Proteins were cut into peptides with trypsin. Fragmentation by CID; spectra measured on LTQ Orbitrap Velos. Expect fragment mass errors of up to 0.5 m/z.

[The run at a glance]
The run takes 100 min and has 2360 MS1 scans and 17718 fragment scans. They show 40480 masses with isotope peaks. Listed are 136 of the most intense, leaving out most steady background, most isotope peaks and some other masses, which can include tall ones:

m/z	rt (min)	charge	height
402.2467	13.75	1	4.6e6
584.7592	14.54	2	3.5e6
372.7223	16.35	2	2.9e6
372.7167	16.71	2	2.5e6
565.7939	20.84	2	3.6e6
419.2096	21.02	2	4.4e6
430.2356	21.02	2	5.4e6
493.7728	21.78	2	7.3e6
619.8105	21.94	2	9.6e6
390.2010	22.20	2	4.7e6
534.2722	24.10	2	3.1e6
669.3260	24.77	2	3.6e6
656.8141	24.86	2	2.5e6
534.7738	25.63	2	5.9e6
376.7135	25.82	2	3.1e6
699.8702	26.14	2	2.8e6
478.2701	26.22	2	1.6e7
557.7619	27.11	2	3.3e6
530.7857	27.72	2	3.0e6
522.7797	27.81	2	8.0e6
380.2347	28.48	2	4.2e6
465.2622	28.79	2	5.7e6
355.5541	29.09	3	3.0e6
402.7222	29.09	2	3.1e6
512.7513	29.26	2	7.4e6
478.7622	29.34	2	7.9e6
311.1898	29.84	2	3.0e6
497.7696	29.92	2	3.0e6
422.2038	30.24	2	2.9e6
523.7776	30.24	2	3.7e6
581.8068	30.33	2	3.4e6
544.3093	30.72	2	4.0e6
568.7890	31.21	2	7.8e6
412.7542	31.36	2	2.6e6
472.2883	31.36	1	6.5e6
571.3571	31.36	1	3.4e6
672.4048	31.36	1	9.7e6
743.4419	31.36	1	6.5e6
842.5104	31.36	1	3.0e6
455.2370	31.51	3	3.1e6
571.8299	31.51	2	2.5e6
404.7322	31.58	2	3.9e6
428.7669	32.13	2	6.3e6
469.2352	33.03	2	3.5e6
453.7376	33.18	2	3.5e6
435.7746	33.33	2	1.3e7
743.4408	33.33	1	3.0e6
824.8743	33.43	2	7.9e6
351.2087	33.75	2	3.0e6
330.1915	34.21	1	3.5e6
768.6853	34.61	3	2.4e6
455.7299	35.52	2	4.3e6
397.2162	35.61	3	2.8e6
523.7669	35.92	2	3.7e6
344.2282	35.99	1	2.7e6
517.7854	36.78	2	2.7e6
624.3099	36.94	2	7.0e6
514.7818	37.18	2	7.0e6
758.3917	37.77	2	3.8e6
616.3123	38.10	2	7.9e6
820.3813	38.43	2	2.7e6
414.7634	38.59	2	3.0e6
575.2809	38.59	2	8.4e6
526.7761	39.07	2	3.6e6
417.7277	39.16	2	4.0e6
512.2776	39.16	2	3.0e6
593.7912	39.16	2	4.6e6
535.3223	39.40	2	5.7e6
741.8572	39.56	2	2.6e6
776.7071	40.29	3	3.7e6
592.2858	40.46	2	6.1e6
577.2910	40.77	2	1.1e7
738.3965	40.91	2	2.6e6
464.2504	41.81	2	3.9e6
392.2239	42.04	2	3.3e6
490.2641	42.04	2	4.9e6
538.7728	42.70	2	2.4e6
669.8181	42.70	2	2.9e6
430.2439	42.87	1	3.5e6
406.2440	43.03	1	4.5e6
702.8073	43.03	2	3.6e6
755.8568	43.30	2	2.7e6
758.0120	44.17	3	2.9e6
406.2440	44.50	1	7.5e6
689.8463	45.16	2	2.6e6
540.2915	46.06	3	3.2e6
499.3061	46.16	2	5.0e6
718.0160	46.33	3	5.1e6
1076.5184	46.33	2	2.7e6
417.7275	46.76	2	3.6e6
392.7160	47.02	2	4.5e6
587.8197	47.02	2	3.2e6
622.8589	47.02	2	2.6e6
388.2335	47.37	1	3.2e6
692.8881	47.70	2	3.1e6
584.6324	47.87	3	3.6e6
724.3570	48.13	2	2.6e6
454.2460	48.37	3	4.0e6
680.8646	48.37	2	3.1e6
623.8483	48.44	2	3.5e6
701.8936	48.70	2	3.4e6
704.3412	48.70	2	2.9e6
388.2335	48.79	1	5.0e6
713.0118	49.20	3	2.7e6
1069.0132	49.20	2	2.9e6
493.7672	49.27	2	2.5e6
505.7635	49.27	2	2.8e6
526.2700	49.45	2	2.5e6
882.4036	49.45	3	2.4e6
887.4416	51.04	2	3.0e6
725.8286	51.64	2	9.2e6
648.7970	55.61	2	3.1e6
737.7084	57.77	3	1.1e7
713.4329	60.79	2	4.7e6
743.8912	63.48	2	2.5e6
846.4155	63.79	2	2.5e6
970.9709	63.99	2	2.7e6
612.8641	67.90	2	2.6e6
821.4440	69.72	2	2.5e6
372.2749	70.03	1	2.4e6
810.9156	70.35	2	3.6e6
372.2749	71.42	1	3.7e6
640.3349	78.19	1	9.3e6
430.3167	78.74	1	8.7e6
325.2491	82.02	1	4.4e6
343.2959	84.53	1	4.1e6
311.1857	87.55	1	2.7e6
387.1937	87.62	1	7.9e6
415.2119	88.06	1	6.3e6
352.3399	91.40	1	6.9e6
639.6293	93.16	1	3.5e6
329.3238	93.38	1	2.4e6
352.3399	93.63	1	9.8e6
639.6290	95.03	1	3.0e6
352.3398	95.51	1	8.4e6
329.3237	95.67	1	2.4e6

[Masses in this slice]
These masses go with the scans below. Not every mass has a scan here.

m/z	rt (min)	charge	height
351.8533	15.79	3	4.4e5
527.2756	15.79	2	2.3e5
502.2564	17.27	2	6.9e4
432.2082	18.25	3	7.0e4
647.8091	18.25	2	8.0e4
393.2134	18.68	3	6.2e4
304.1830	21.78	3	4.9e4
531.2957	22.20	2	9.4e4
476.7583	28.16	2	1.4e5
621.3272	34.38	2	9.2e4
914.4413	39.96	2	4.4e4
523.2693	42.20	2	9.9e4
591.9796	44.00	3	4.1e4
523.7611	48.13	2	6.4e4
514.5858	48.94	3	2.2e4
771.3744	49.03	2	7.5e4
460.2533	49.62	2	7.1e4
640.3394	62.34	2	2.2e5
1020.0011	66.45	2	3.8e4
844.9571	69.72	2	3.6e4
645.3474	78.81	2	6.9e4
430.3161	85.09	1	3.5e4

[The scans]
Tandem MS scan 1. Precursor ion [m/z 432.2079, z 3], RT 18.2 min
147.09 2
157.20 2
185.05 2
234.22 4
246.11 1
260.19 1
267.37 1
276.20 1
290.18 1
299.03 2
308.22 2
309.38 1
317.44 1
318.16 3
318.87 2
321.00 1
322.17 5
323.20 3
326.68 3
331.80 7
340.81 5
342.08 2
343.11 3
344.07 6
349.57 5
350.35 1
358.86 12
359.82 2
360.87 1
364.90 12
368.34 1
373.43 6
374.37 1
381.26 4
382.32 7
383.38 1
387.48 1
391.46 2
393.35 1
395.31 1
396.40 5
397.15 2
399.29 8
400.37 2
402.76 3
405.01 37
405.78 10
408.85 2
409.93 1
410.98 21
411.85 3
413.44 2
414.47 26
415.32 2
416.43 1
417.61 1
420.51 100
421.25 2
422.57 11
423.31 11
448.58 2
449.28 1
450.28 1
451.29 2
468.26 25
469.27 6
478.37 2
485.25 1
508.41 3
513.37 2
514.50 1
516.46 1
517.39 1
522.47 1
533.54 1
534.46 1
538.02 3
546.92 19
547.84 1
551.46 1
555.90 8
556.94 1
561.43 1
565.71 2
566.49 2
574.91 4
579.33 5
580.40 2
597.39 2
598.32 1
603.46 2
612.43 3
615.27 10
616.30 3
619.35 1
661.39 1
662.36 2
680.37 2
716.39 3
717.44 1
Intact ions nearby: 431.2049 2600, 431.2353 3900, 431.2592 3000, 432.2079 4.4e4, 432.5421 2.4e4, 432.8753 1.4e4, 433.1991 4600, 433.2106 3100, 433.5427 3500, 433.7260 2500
Suggested sequence: ALHEQTM(+15.99)SFSK - 99%
Ions assigned:
- b7-H2O²⁺, 405.01
- b7²⁺, 414.47
- y4, 468.26
- y9-H2O²⁺, 546.92
- y6²⁺, 358.86
- y7²⁺, 422.57
- y5, 615.27
- y9²⁺, 555.90
- y4+i, 469.27
- b6²⁺, 340.81
- b5, 579.33
- b3, 322.17
- b10²⁺, 574.91
- y3, 381.26
- y2, 234.22
- y10²⁺, 612.43
- y5+i, 616.30
- y6, 716.39
- b6, 680.37
- y5²⁺, 308.22
- a2, 157.20
- b5+i, 580.40
- y6+i, 717.44

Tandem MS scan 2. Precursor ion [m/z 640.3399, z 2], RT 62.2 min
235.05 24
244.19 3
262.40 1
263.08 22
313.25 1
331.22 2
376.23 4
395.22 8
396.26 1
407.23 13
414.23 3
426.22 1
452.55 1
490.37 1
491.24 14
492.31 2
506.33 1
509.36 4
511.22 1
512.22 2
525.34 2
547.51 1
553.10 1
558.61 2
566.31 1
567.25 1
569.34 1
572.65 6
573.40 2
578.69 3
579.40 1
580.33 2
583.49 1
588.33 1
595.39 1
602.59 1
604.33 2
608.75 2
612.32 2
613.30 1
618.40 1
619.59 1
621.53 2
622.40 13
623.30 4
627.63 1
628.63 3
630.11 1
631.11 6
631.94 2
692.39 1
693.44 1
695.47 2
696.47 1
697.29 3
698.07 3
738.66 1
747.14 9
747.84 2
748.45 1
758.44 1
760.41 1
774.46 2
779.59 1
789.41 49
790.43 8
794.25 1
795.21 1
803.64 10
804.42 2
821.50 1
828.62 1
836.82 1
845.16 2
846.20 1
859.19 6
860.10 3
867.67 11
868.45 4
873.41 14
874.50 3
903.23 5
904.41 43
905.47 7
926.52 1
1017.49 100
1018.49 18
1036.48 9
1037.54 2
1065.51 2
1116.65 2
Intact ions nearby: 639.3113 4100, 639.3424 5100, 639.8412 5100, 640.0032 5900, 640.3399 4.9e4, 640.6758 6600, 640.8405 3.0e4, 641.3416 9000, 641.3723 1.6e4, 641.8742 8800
Suggested sequence: YVIDPWVYPK - 99%
Ions assigned:
- y8, 1017.49
- y6, 789.41
- y7, 904.41
- a2, 235.05
- b2, 263.08
- b7, 873.41
- b4, 491.24
- y3, 407.23
- b8, 1036.48
- y6²⁺, 395.22
- y6+i, 790.43
- y7+i, 905.47
- b3, 376.23
- y8²⁺, 509.36
- b7+i, 874.50
- y2, 244.19
- b8+i, 1037.54
- y9, 1116.65
- b4+i, 492.31

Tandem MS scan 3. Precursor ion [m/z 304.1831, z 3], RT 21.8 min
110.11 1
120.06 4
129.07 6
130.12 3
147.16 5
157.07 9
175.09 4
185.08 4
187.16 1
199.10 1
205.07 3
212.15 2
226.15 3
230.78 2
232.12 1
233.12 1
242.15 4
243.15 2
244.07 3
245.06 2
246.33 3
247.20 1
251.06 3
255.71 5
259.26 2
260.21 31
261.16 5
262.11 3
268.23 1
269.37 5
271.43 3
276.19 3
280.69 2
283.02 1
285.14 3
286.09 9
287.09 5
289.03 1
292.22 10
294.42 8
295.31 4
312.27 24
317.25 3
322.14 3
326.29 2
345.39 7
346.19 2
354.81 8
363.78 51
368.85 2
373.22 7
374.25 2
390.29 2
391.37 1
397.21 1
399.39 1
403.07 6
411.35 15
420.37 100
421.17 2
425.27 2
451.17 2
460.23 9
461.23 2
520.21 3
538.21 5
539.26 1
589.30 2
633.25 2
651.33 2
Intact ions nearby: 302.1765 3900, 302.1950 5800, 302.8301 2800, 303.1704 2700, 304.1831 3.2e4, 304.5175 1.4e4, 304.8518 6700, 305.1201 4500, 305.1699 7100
Suggested sequence: ALHESIIK - 99%
Ions assigned:
- y7²⁺, 420.37
- y6²⁺, 363.78
- y2, 260.21
- y7-H2O²⁺, 411.35
- a2, 157.07
- y5-H2O²⁺, 286.09
- y4, 460.23
- y6-H2O²⁺, 354.81
- y3, 373.22
- y1-H2O, 129.07
- y1, 147.16
- b5, 538.21
- y2-H2O, 242.15
- b2, 185.08
- b3, 322.14
- b4²⁺, 226.15
- b5-H2O, 520.21
- b6, 651.33
- y5, 589.30
- y4+i, 461.23
- y3+i, 374.25
- b5+i, 539.26

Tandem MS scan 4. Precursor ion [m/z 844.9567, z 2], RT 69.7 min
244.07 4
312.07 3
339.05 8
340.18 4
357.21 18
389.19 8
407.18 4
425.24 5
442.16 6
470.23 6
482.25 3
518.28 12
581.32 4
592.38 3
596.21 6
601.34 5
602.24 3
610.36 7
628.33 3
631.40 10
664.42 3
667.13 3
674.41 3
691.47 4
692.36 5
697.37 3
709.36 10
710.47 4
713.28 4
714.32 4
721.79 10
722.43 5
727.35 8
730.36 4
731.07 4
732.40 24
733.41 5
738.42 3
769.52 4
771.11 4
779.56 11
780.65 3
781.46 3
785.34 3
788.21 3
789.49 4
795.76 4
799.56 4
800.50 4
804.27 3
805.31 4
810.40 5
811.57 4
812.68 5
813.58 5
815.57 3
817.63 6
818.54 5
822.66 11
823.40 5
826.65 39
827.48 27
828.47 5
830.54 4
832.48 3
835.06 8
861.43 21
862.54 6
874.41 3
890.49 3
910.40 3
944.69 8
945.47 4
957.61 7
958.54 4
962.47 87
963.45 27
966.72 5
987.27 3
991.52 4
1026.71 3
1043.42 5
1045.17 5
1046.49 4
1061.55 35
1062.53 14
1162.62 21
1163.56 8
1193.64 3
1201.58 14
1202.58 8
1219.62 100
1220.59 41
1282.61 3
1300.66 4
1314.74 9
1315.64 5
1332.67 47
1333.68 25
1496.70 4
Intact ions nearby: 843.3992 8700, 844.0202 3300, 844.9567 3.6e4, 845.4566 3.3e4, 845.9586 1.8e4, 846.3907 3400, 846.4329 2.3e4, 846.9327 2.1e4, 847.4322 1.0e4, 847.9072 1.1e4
Suggested sequence: LN(+0.98)QIGTVTETLETIR - 80%; LNQ(+0.98)IGTVTETLETIR - 15%
The fragments leave the site open.
Ions assigned for the first candidate:
- y11, 1219.62
- y8, 962.47
- y12, 1332.67
- y11+i, 1220.59
- y9, 1061.55
- y8+i, 963.45
- y12+i, 1333.68
- y6, 732.40
- y10, 1162.62
- y7, 861.43
- b3, 357.21
- y9+i, 1062.53
- y11-H2O, 1201.58
- y4, 518.28
- y14-H2O²⁺, 779.56
- y13-H2O²⁺, 721.79
- y5, 631.40
- b7-H2O, 709.36
- y12-H2O, 1314.74
- y3, 389.19
- b7, 727.35
- y10+i, 1163.56
- b3-H2O, 339.05
- b9, 957.61
- b4, 470.23
- a4, 442.16
- y7+i, 862.54
- y6+i, 733.41
- b8-H2O, 810.40
- b12, 1300.66
- b14-H2O, 1496.70
- b9+i, 958.54
- b12-H2O, 1282.61
- b6, 628.33

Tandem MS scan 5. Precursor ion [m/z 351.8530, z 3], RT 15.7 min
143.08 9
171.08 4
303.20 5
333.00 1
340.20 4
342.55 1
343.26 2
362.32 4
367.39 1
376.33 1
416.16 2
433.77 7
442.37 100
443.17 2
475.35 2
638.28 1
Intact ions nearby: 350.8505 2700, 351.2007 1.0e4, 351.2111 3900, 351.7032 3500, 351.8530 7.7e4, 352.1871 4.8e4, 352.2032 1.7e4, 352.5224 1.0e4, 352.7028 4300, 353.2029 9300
Suggested sequence: GISHDQIQR - 90%
Ions assigned:
- y7²⁺, 442.37
- a2, 143.08
- y2, 303.20
- b2, 171.08
- b6, 638.28

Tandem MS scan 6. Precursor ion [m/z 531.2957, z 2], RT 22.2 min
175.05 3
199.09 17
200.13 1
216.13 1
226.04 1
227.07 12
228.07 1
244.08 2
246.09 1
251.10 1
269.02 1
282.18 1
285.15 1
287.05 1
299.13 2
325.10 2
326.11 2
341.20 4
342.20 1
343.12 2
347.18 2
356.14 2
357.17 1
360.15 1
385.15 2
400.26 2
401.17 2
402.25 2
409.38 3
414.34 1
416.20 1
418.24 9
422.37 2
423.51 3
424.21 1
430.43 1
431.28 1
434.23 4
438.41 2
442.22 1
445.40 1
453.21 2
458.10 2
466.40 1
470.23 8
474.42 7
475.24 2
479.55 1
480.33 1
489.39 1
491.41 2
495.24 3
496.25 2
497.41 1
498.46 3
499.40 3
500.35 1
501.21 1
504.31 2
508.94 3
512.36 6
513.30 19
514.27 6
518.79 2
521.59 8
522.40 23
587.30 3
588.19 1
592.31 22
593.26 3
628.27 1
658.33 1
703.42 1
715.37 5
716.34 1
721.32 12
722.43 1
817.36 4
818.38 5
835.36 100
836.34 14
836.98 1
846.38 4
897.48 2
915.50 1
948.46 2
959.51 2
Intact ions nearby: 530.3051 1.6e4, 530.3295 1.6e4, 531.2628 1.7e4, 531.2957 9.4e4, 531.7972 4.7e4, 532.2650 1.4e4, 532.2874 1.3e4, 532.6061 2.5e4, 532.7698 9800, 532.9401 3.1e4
Suggested sequence: LINEGTSTVK - 99%
Ions assigned:
- y8, 835.36
- precursor-H2O²⁺, 522.40
- y6, 592.31
- a2, 199.09
- y8+i, 836.34
- y7, 721.32
- b2, 227.07
- y8²⁺, 418.24
- b4, 470.23
- b7, 715.37
- y8-NH3, 818.38
- y8-H2O, 817.36
- b3, 341.20
- y4, 434.23
- y6+i, 593.26
- y9, 948.46
- y3, 347.18
- y7+i, 722.43
- b7+i, 716.34

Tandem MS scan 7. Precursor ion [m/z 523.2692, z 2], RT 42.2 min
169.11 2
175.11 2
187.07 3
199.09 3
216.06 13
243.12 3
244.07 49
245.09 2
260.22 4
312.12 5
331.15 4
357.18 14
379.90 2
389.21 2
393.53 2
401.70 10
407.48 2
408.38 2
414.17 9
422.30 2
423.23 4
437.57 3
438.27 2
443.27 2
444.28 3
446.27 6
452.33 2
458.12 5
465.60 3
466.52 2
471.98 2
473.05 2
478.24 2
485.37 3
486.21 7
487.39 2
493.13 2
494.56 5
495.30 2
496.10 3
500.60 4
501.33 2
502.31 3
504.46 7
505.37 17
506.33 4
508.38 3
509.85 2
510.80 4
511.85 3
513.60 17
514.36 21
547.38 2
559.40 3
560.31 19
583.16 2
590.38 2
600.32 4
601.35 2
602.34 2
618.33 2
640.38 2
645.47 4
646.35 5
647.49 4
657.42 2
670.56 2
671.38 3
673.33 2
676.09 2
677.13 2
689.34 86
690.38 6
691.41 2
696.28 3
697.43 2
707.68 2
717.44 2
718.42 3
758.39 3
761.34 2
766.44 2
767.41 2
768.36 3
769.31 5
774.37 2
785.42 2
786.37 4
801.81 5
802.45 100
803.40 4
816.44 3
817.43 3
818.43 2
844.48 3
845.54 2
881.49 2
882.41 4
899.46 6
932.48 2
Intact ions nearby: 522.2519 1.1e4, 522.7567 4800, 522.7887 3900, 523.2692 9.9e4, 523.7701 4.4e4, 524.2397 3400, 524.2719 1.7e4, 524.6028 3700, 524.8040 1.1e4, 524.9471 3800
Suggested sequence: GWIENGEIK - 99%
Ions assigned:
- y7, 802.45
- y6, 689.34
- b2, 244.07
- precursor-H2O²⁺, 514.36
- y5, 560.31
- b3, 357.18
- a2, 216.06
- y7²⁺, 401.70
- b4, 486.21
- y4, 446.27
- y6+i, 690.38
- b8, 899.46
- b7-NH3, 769.31
- y2, 260.22
- y7+i, 803.40
- b7, 786.37
- b5, 600.32
- b8-NH3, 882.41
- b7-H2O, 768.36
- y6-H2O, 671.38
- y7-NH3, 785.42
- b4+i, 487.39
- y3, 389.21

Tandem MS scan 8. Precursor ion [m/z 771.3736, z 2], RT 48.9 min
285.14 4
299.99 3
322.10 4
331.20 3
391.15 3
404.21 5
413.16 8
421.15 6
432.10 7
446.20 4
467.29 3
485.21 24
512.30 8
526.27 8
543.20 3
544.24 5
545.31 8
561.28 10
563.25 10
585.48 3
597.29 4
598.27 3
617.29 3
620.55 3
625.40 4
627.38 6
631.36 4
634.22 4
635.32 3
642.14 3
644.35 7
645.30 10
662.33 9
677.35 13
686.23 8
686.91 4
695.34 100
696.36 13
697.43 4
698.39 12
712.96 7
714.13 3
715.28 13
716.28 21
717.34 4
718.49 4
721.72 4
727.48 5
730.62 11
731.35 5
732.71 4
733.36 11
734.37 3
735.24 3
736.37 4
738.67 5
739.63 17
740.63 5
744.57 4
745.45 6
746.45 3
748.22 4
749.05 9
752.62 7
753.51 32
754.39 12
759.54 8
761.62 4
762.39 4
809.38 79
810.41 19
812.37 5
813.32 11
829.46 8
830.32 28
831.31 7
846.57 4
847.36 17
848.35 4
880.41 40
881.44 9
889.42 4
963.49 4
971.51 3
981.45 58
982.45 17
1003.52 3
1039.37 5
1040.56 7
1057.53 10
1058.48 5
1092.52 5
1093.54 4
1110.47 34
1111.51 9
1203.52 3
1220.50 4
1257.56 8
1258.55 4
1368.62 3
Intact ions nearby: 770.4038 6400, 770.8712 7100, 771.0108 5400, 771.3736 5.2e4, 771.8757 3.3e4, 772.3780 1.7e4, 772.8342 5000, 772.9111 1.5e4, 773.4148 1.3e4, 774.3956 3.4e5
Suggested sequence: VANFETANPLYM(+15.99)R - 99%
Ions assigned:
- y5, 695.34
- y6, 809.38
- y8, 981.45
- y7, 880.41
- y9, 1110.47
- b8-NH3, 830.32
- y3, 485.21
- b7-NH3, 716.28
- y6+i, 810.41
- b8, 847.36
- y8+i, 982.45
- y5-H2O, 677.35
- y5+i, 696.36
- b7-H2O, 715.28
- b7, 733.36
- b6-NH3, 645.30
- b5, 561.28
- b10, 1057.53
- y7+i, 881.44
- y9+i, 1111.51
- b6, 662.33
- b8-H2O, 829.46
- y10, 1257.56
- b10-NH3, 1040.56
- b6-H2O, 644.35
- b8-NH3+i, 831.31
- b10+i, 1058.48
- b5-NH3, 544.24
- y9-H2O, 1092.52
- a4, 404.21
- y2, 322.10
- b11, 1220.50
- b8+i, 848.35
- b7-NH3+i, 717.34
- b3, 285.14
- y10+i, 1258.55
- y8-H2O, 963.49
- b5-H2O, 543.20
- y4, 598.27
- b11-NH3, 1203.52
- b7+i, 734.37

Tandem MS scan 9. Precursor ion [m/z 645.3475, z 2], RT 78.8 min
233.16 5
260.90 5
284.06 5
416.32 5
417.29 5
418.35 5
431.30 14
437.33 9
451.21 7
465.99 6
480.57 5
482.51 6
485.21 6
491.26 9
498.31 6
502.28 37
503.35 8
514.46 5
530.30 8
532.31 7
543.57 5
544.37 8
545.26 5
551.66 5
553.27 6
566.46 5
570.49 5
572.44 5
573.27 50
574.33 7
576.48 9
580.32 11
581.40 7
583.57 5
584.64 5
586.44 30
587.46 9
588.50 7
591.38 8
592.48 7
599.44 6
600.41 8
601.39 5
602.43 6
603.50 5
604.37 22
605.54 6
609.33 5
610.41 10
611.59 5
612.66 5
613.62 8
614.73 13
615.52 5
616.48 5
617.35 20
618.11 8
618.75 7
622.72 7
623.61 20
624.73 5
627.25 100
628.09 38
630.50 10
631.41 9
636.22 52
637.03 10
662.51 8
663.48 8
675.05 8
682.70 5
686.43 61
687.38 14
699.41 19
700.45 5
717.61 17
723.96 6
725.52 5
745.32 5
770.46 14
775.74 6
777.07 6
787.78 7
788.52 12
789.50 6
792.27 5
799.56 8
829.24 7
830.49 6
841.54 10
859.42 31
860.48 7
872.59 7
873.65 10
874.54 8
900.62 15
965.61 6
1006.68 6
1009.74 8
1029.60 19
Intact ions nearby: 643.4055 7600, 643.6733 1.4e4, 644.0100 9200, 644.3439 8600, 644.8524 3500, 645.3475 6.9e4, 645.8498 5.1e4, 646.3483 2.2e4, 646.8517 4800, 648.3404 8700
Suggested sequence: IFETILAAFQH - 99%
Ions assigned:
- y6, 686.43
- precursor-H2O²⁺, 636.22
- y5, 573.27
- y4, 502.28
- b8, 859.42
- b5-H2O, 586.44
- b5, 604.37
- y9, 1029.60
- b6-H2O, 699.41
- b6, 717.61
- y8, 900.62
- y6+i, 687.38
- y3, 431.30
- b7-H2O, 770.46
- b7, 788.52
- b8-H2O, 841.54
- b5-H2O+i, 587.46
- b4, 491.26
- y7, 799.56
- y4+i, 503.35
- y5+i, 574.33
- b8+i, 860.48
- b5+i, 605.54
- b9, 1006.68
- b7+i, 789.50
- a2, 233.16
- b6-H2O+i, 700.45

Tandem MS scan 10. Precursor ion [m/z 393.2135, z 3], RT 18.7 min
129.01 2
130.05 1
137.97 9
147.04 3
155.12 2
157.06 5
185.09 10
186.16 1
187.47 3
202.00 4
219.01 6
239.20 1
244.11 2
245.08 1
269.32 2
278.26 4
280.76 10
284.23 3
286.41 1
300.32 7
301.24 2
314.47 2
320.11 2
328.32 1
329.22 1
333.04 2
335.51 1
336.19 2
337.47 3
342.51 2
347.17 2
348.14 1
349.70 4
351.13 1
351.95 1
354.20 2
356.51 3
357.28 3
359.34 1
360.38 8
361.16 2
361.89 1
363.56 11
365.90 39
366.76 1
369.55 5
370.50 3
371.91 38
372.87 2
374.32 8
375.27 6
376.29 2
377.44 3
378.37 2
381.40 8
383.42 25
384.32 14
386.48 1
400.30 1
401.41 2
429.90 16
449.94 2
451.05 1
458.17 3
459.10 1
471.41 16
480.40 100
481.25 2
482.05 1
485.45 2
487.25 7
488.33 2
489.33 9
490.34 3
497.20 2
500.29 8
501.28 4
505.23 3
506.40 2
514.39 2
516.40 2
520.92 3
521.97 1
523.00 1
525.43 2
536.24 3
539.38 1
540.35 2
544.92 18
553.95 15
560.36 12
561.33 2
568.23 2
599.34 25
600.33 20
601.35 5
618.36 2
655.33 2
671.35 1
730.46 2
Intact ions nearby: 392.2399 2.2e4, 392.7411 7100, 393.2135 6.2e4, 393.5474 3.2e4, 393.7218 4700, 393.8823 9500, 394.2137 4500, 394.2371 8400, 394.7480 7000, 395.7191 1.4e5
Suggested sequence: AM(+15.99)TGAGLADVKK - 99%
Ions assigned:
- y10²⁺, 480.40
- y7²⁺, 365.90
- y11-H2O²⁺, 544.92
- y4-H2O or y10-H2O²⁺, 471.41
- y9²⁺, 429.90
- y11²⁺, 553.95
- y5, 560.36
- y5²⁺, 280.76
- y4, 489.33
- y3, 374.32
- b2, 219.01
- y4+i, 490.34
- y6²⁺, 337.47
- b6, 505.23
- y1, 147.04
- b3, 320.11
- y5+i, 561.33
- y8²⁺, 401.41

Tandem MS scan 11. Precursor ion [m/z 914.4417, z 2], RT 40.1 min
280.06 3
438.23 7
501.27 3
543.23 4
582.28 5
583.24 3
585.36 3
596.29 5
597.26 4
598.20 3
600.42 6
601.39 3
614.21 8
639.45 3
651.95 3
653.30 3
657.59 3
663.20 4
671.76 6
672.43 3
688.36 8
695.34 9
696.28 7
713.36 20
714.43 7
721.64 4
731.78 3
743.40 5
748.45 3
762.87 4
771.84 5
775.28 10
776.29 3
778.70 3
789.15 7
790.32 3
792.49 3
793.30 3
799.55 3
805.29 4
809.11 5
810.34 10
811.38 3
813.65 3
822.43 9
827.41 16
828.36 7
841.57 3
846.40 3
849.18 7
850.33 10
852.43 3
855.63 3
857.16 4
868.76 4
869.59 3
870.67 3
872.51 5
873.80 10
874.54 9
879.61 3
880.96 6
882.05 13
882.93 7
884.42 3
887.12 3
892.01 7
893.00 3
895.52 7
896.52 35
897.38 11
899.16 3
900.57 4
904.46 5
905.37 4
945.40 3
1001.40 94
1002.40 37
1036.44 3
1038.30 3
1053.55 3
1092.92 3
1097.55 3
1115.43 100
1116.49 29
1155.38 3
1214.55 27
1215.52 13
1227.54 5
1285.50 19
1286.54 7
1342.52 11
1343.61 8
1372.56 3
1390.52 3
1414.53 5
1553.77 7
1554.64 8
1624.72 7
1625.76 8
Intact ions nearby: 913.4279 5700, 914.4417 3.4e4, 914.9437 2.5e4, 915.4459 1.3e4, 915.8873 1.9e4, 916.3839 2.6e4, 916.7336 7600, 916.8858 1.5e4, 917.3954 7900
Suggested sequence: AITQEAVNPESSYYAGK - 99%
Ions assigned:
- y10, 1115.43
- y9, 1001.40
- y9+i, 1002.40
- y10+i, 1116.49
- y11, 1214.55
- b7, 713.36
- y12, 1285.50
- b8, 827.41
- y11+i, 1215.52
- y7, 775.28
- b8-NH3, 810.34
- y15²⁺, 822.43
- b7-H2O, 695.34
- y6, 688.36
- b6, 614.21
- b14+i, 1554.64
- y4, 438.23
- y12+i, 1286.54
- b15, 1624.72
- b8+i, 828.36
- b7+i, 714.43
- b14, 1553.77
- y13, 1414.53
- y8, 904.46
- b6-H2O, 596.29
- b12, 1227.54
- y14²⁺, 771.84
- b5, 543.23
- b10-NH3, 1036.44
- b10, 1053.55
- b8-NH3+i, 811.38
- b13, 1390.52
- b13-H2O, 1372.56
- y7+i, 776.29

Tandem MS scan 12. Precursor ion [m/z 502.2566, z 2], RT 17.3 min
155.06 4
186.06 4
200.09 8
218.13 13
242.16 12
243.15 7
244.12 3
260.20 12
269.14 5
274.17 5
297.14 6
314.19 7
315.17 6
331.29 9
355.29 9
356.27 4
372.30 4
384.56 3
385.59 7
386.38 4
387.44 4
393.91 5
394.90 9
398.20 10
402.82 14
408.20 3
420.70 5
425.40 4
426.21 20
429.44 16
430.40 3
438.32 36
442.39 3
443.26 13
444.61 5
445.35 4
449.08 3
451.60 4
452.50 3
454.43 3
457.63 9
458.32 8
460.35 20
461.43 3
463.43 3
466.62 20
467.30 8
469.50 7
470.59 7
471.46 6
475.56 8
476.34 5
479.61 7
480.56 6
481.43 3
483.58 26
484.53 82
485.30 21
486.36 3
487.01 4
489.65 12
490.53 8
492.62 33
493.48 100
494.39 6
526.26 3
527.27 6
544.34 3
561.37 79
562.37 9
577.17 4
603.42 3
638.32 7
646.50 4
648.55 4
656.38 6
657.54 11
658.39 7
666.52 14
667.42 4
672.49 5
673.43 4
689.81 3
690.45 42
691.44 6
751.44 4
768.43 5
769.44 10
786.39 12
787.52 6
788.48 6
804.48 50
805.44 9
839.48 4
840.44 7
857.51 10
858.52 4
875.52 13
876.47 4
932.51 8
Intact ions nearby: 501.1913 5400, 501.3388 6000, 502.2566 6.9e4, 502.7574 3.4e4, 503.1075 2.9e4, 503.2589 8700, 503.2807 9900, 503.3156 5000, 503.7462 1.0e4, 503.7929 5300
Suggested sequence: AGANETEIAK - 99%
Ions assigned:
- precursor-H2O²⁺, 493.48
- y5, 561.37
- y7, 804.48
- y6, 690.45
- y8²⁺, 438.32
- b5-NH3, 426.21
- y4, 460.35
- y7²⁺, 402.82
- y8, 875.52
- y2, 218.13
- b5, 443.26
- b8, 786.39
- b9, 857.51
- b8-NH3, 769.44
- y5+i, 562.37
- y3, 331.29
- y7+i, 805.44
- y9, 932.51
- b4, 314.19
- b9-NH3, 840.44
- y6+i, 691.44
- b7-NH3, 656.38
- b6-NH3, 527.27
- b4-NH3, 297.14
- b8-H2O, 768.43
- y6-H2O, 672.49
- b9-H2O, 839.48
- y8+i, 876.47
- y4+i, 461.43
- b6-H2O, 526.26

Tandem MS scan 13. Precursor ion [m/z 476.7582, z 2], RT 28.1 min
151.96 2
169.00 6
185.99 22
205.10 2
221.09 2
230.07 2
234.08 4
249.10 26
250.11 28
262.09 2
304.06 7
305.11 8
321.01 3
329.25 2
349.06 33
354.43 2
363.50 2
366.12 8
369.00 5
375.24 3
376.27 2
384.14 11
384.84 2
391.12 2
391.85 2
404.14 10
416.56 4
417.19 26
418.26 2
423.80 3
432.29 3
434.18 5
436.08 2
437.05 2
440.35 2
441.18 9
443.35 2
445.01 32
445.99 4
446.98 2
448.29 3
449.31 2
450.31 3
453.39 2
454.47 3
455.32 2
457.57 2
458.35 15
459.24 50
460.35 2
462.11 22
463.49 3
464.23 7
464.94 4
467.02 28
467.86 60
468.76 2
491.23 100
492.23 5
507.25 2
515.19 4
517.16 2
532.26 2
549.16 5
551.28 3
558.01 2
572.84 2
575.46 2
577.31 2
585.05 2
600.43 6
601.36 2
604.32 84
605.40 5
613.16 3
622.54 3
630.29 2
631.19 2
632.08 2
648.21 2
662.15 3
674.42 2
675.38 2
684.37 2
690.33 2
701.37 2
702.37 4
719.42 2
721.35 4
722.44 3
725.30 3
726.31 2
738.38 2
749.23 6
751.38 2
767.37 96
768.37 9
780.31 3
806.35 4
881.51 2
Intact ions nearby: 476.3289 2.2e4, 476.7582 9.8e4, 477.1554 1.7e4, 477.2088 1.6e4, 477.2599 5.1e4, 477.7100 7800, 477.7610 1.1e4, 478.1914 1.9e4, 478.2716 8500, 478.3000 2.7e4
Suggested sequence: ANYISVASK - 99%
Ions assigned:
- y5, 491.23
- y7, 767.37
- y6, 604.32
- precursor-H2O²⁺, 467.86
- b3, 349.06
- b2, 185.99
- b4, 462.11
- y7²⁺, 384.14
- y4, 404.14
- y7+i, 768.37
- y8²⁺, 441.18
- y3, 305.11
- b2-NH3, 169.00
- y6+i, 605.40
- y5+i, 492.23
- a4, 434.18
- b5, 549.16
- y2, 234.08
- b8, 806.35
- b7-NH3, 702.37
- a3, 321.01
- b7-H2O, 701.37
- b5-NH3, 532.26
- b6, 648.21
- b6-H2O, 630.29

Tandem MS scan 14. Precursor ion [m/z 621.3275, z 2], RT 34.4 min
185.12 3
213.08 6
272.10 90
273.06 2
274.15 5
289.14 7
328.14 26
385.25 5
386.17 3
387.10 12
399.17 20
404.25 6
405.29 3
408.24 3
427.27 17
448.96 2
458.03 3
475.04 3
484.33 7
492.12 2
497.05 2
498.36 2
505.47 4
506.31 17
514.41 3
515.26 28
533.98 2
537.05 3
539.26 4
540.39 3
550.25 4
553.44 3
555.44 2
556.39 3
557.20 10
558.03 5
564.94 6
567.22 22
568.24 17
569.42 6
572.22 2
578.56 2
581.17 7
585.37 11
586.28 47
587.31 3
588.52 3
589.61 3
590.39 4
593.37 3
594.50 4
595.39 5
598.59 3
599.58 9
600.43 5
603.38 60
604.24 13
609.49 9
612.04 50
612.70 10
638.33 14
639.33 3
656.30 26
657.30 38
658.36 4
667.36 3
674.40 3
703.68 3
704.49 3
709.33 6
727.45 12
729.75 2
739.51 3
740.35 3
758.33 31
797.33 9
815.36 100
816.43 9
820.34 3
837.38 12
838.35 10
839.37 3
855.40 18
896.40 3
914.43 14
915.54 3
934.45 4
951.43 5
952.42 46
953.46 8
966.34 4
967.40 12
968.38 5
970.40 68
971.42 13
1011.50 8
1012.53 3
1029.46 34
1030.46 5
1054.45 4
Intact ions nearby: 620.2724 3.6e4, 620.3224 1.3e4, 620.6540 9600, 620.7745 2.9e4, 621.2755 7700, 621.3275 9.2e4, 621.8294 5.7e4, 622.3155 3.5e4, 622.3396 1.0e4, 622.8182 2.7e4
Suggested sequence: LVDVGTAAQDPR - 99%
Ions assigned:
- y8, 815.36
- y2, 272.10
- b10, 970.40
- precursor-H2O²⁺, 612.04
- y5, 586.28
- b10-H2O, 952.42
- y6, 657.30
- y10, 1029.46
- y7, 758.33
- y4, 515.26
- b7, 656.30
- b3, 328.14
- b6-H2O, 567.22
- a4 or y8-H2O²⁺, 399.17
- b9, 855.40
- y10-H2O²⁺, 506.31
- b4, 427.27
- y9, 914.43
- b7-H2O, 638.33
- b10+i, 971.42
- b8, 727.45
- b9-H2O, 837.38
- y3, 387.10
- b6, 585.37
- y8+i, 816.43
- y8-H2O, 797.33
- y10-H2O, 1011.50
- b5, 484.33
- b2, 213.08
- b8-H2O, 709.33
- y10+i, 1030.46
- y6+i, 658.36
- y7-H2O, 740.35
- y5+i, 587.31
- a2, 185.12
- y9+i, 915.54
- y9-H2O, 896.40

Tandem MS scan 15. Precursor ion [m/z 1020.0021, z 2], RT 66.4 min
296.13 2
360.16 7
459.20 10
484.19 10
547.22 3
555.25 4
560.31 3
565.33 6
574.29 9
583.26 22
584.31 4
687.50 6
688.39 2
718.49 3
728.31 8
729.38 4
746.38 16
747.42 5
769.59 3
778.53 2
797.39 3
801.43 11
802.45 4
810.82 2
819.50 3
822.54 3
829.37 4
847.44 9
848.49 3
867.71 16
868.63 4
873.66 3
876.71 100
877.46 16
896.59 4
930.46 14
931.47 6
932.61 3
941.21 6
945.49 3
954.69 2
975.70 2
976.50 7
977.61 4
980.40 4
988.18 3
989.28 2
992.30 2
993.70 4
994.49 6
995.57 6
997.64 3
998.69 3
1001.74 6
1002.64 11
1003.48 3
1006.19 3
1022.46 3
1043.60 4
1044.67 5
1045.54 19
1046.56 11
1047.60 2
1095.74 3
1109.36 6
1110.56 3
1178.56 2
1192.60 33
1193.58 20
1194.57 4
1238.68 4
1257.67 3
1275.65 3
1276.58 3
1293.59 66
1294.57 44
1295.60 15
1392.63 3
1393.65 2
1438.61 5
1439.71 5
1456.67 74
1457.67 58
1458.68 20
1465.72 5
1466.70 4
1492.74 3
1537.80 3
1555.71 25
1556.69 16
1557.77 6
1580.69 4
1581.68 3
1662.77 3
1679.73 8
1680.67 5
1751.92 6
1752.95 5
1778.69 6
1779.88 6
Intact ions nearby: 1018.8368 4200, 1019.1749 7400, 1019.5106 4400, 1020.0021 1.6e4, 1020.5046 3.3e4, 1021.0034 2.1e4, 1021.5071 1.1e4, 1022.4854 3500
Suggested sequence: TGEPVVYTFDENLDVVNK - 99%
Ions assigned:
- y15²⁺, 876.71
- y12, 1456.67
- y11, 1293.59
- y12+i, 1457.67
- y11+i, 1294.57
- y10, 1192.60
- y13, 1555.71
- b6, 583.26
- y10+i, 1193.58
- y9, 1045.54
- y13+i, 1556.69
- b7, 746.38
- y15-H2O²⁺, 867.71
- y8, 930.46
- y9+i, 1046.56
- y7, 801.43
- y4, 459.20
- b5, 484.19
- b8, 847.44
- y5, 574.29
- b7-H2O, 728.31
- b15, 1679.73
- y3, 360.16
- b9-H2O, 976.50
- b9, 994.49
- y15, 1751.92
- y6, 687.50
- y8+i, 931.47
- b6-H2O, 565.33
- b7+i, 747.42
- b15+i, 1680.67
- y15+i, 1752.95
- y12-H2O, 1438.61
- b13, 1465.72
- b7-H2O+i, 729.38
- y7+i, 802.45
- b11, 1238.68
- b14, 1580.69
- b6+i, 584.31
- b8-H2O, 829.37
- a6, 555.25
- b13+i, 1466.70
- b9-H2O+i, 977.61
- b14+i, 1581.68
- b15-NH3, 1662.77
- y11-NH3, 1276.58
- y11-H2O, 1275.65
- b8+i, 848.49
- y13-H2O, 1537.80
- y6+i, 688.39

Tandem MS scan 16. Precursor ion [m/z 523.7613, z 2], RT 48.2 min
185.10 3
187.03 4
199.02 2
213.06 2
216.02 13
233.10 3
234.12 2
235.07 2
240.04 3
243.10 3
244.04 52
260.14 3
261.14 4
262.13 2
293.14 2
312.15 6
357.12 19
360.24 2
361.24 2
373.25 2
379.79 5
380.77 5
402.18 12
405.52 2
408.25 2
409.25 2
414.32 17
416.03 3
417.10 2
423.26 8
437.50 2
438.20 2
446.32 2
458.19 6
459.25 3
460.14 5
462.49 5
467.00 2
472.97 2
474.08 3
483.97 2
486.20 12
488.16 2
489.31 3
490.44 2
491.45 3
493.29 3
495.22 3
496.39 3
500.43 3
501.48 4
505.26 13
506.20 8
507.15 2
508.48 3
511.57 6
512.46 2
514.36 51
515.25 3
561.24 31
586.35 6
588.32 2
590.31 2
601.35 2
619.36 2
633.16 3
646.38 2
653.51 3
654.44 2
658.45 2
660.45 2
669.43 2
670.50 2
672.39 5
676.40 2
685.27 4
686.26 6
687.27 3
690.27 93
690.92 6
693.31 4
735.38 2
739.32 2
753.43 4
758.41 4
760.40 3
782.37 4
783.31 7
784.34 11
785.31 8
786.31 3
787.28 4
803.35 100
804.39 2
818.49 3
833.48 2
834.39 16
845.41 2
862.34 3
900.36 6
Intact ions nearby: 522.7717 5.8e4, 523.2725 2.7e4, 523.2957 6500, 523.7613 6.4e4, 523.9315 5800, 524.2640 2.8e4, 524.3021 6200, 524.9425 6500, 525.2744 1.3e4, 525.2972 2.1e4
Compared with scan 7, this peptide measures about 0.98 Da heavier. The peaks in common include that scan's b2, b3, b4, y2 and y7²⁺.
Suggested sequence: GWIEN(+0.98)GEIK - 99%
Ions assigned:
- y7, 803.35
- y6, 690.27
- b2, 244.04
- precursor-H2O²⁺, 514.36
- y5, 561.24
- b3, 357.12
- a2, 216.02
- b4, 486.20
- y7²⁺, 402.18
- b8, 900.36
- b7, 787.28
- y2-NH3, 243.10
- y2, 260.14
- y7+i, 804.39

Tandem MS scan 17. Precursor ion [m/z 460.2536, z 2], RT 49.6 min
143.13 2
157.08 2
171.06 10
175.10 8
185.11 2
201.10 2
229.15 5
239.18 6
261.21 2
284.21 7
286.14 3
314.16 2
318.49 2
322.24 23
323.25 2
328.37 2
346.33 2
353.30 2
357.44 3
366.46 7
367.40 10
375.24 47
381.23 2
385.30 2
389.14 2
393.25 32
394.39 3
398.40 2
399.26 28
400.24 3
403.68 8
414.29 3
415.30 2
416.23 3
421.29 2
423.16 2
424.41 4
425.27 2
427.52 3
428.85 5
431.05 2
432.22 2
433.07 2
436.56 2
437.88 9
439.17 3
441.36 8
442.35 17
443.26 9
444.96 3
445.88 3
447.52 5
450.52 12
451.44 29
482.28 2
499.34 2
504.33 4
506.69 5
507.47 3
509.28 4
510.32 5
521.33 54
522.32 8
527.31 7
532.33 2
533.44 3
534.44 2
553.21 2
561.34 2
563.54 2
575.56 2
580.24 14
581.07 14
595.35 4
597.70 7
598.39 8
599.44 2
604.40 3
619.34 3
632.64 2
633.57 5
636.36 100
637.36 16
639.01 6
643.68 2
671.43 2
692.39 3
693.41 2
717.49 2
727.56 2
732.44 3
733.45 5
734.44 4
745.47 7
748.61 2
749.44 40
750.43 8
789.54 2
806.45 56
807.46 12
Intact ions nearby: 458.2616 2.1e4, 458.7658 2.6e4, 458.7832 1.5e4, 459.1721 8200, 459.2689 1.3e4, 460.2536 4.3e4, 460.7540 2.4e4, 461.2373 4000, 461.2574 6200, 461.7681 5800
Suggested sequence: LGLDQAFR - 99%
Ions assigned:
- y5, 636.36
- y7, 806.45
- y4, 521.33
- y3-H2O or y6²⁺, 375.24
- y6, 749.44
- y3, 393.25
- precursor-H2O²⁺, 451.44
- b4, 399.26
- y2, 322.24
- y5+i, 637.36
- y7+i, 807.46
- b2, 171.06
- y6+i, 750.43
- y1, 175.10
- b6, 598.39
- y4+i, 522.32
- b7, 745.47
- b3, 284.21
- b5, 527.31
- b5-NH3, 510.32
- b5-H2O, 509.28
- y4-NH3, 504.33
- b4+i, 400.24
- y3+i, 394.39
- y5-NH3, 619.34
- y6-NH3, 732.44
- a5, 499.34
- b6+i, 599.44

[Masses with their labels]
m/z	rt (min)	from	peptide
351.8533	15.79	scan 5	GISHDQIQR
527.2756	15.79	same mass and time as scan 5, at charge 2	GISHDQIQR
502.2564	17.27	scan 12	AGANETEIAK
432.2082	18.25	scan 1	ALHEQTM(+15.99)SFSK
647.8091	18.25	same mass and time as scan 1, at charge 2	ALHEQTM(+15.99)SFSK
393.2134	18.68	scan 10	AM(+15.99)TGAGLADVKK
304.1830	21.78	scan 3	ALHESIIK
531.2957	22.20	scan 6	LINEGTSTVK
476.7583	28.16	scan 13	ANYISVASK
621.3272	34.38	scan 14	LVDVGTAAQDPR
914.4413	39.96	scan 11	AITQEAVNPESSYYAGK
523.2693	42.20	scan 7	GWIENGEIK
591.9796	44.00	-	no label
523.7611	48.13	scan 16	GWIEN(+0.98)GEIK
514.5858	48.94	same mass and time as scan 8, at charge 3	VANFETANPLYM(+15.99)R
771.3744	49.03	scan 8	VANFETANPLYM(+15.99)R
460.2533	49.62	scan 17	LGLDQAFR
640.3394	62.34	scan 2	YVIDPWVYPK
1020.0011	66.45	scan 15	TGEPVVYTFDENLDVVNK
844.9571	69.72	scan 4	LN(+0.98)QIGTVTETLETIR (site uncertain)
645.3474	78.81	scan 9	IFETILAAFQH
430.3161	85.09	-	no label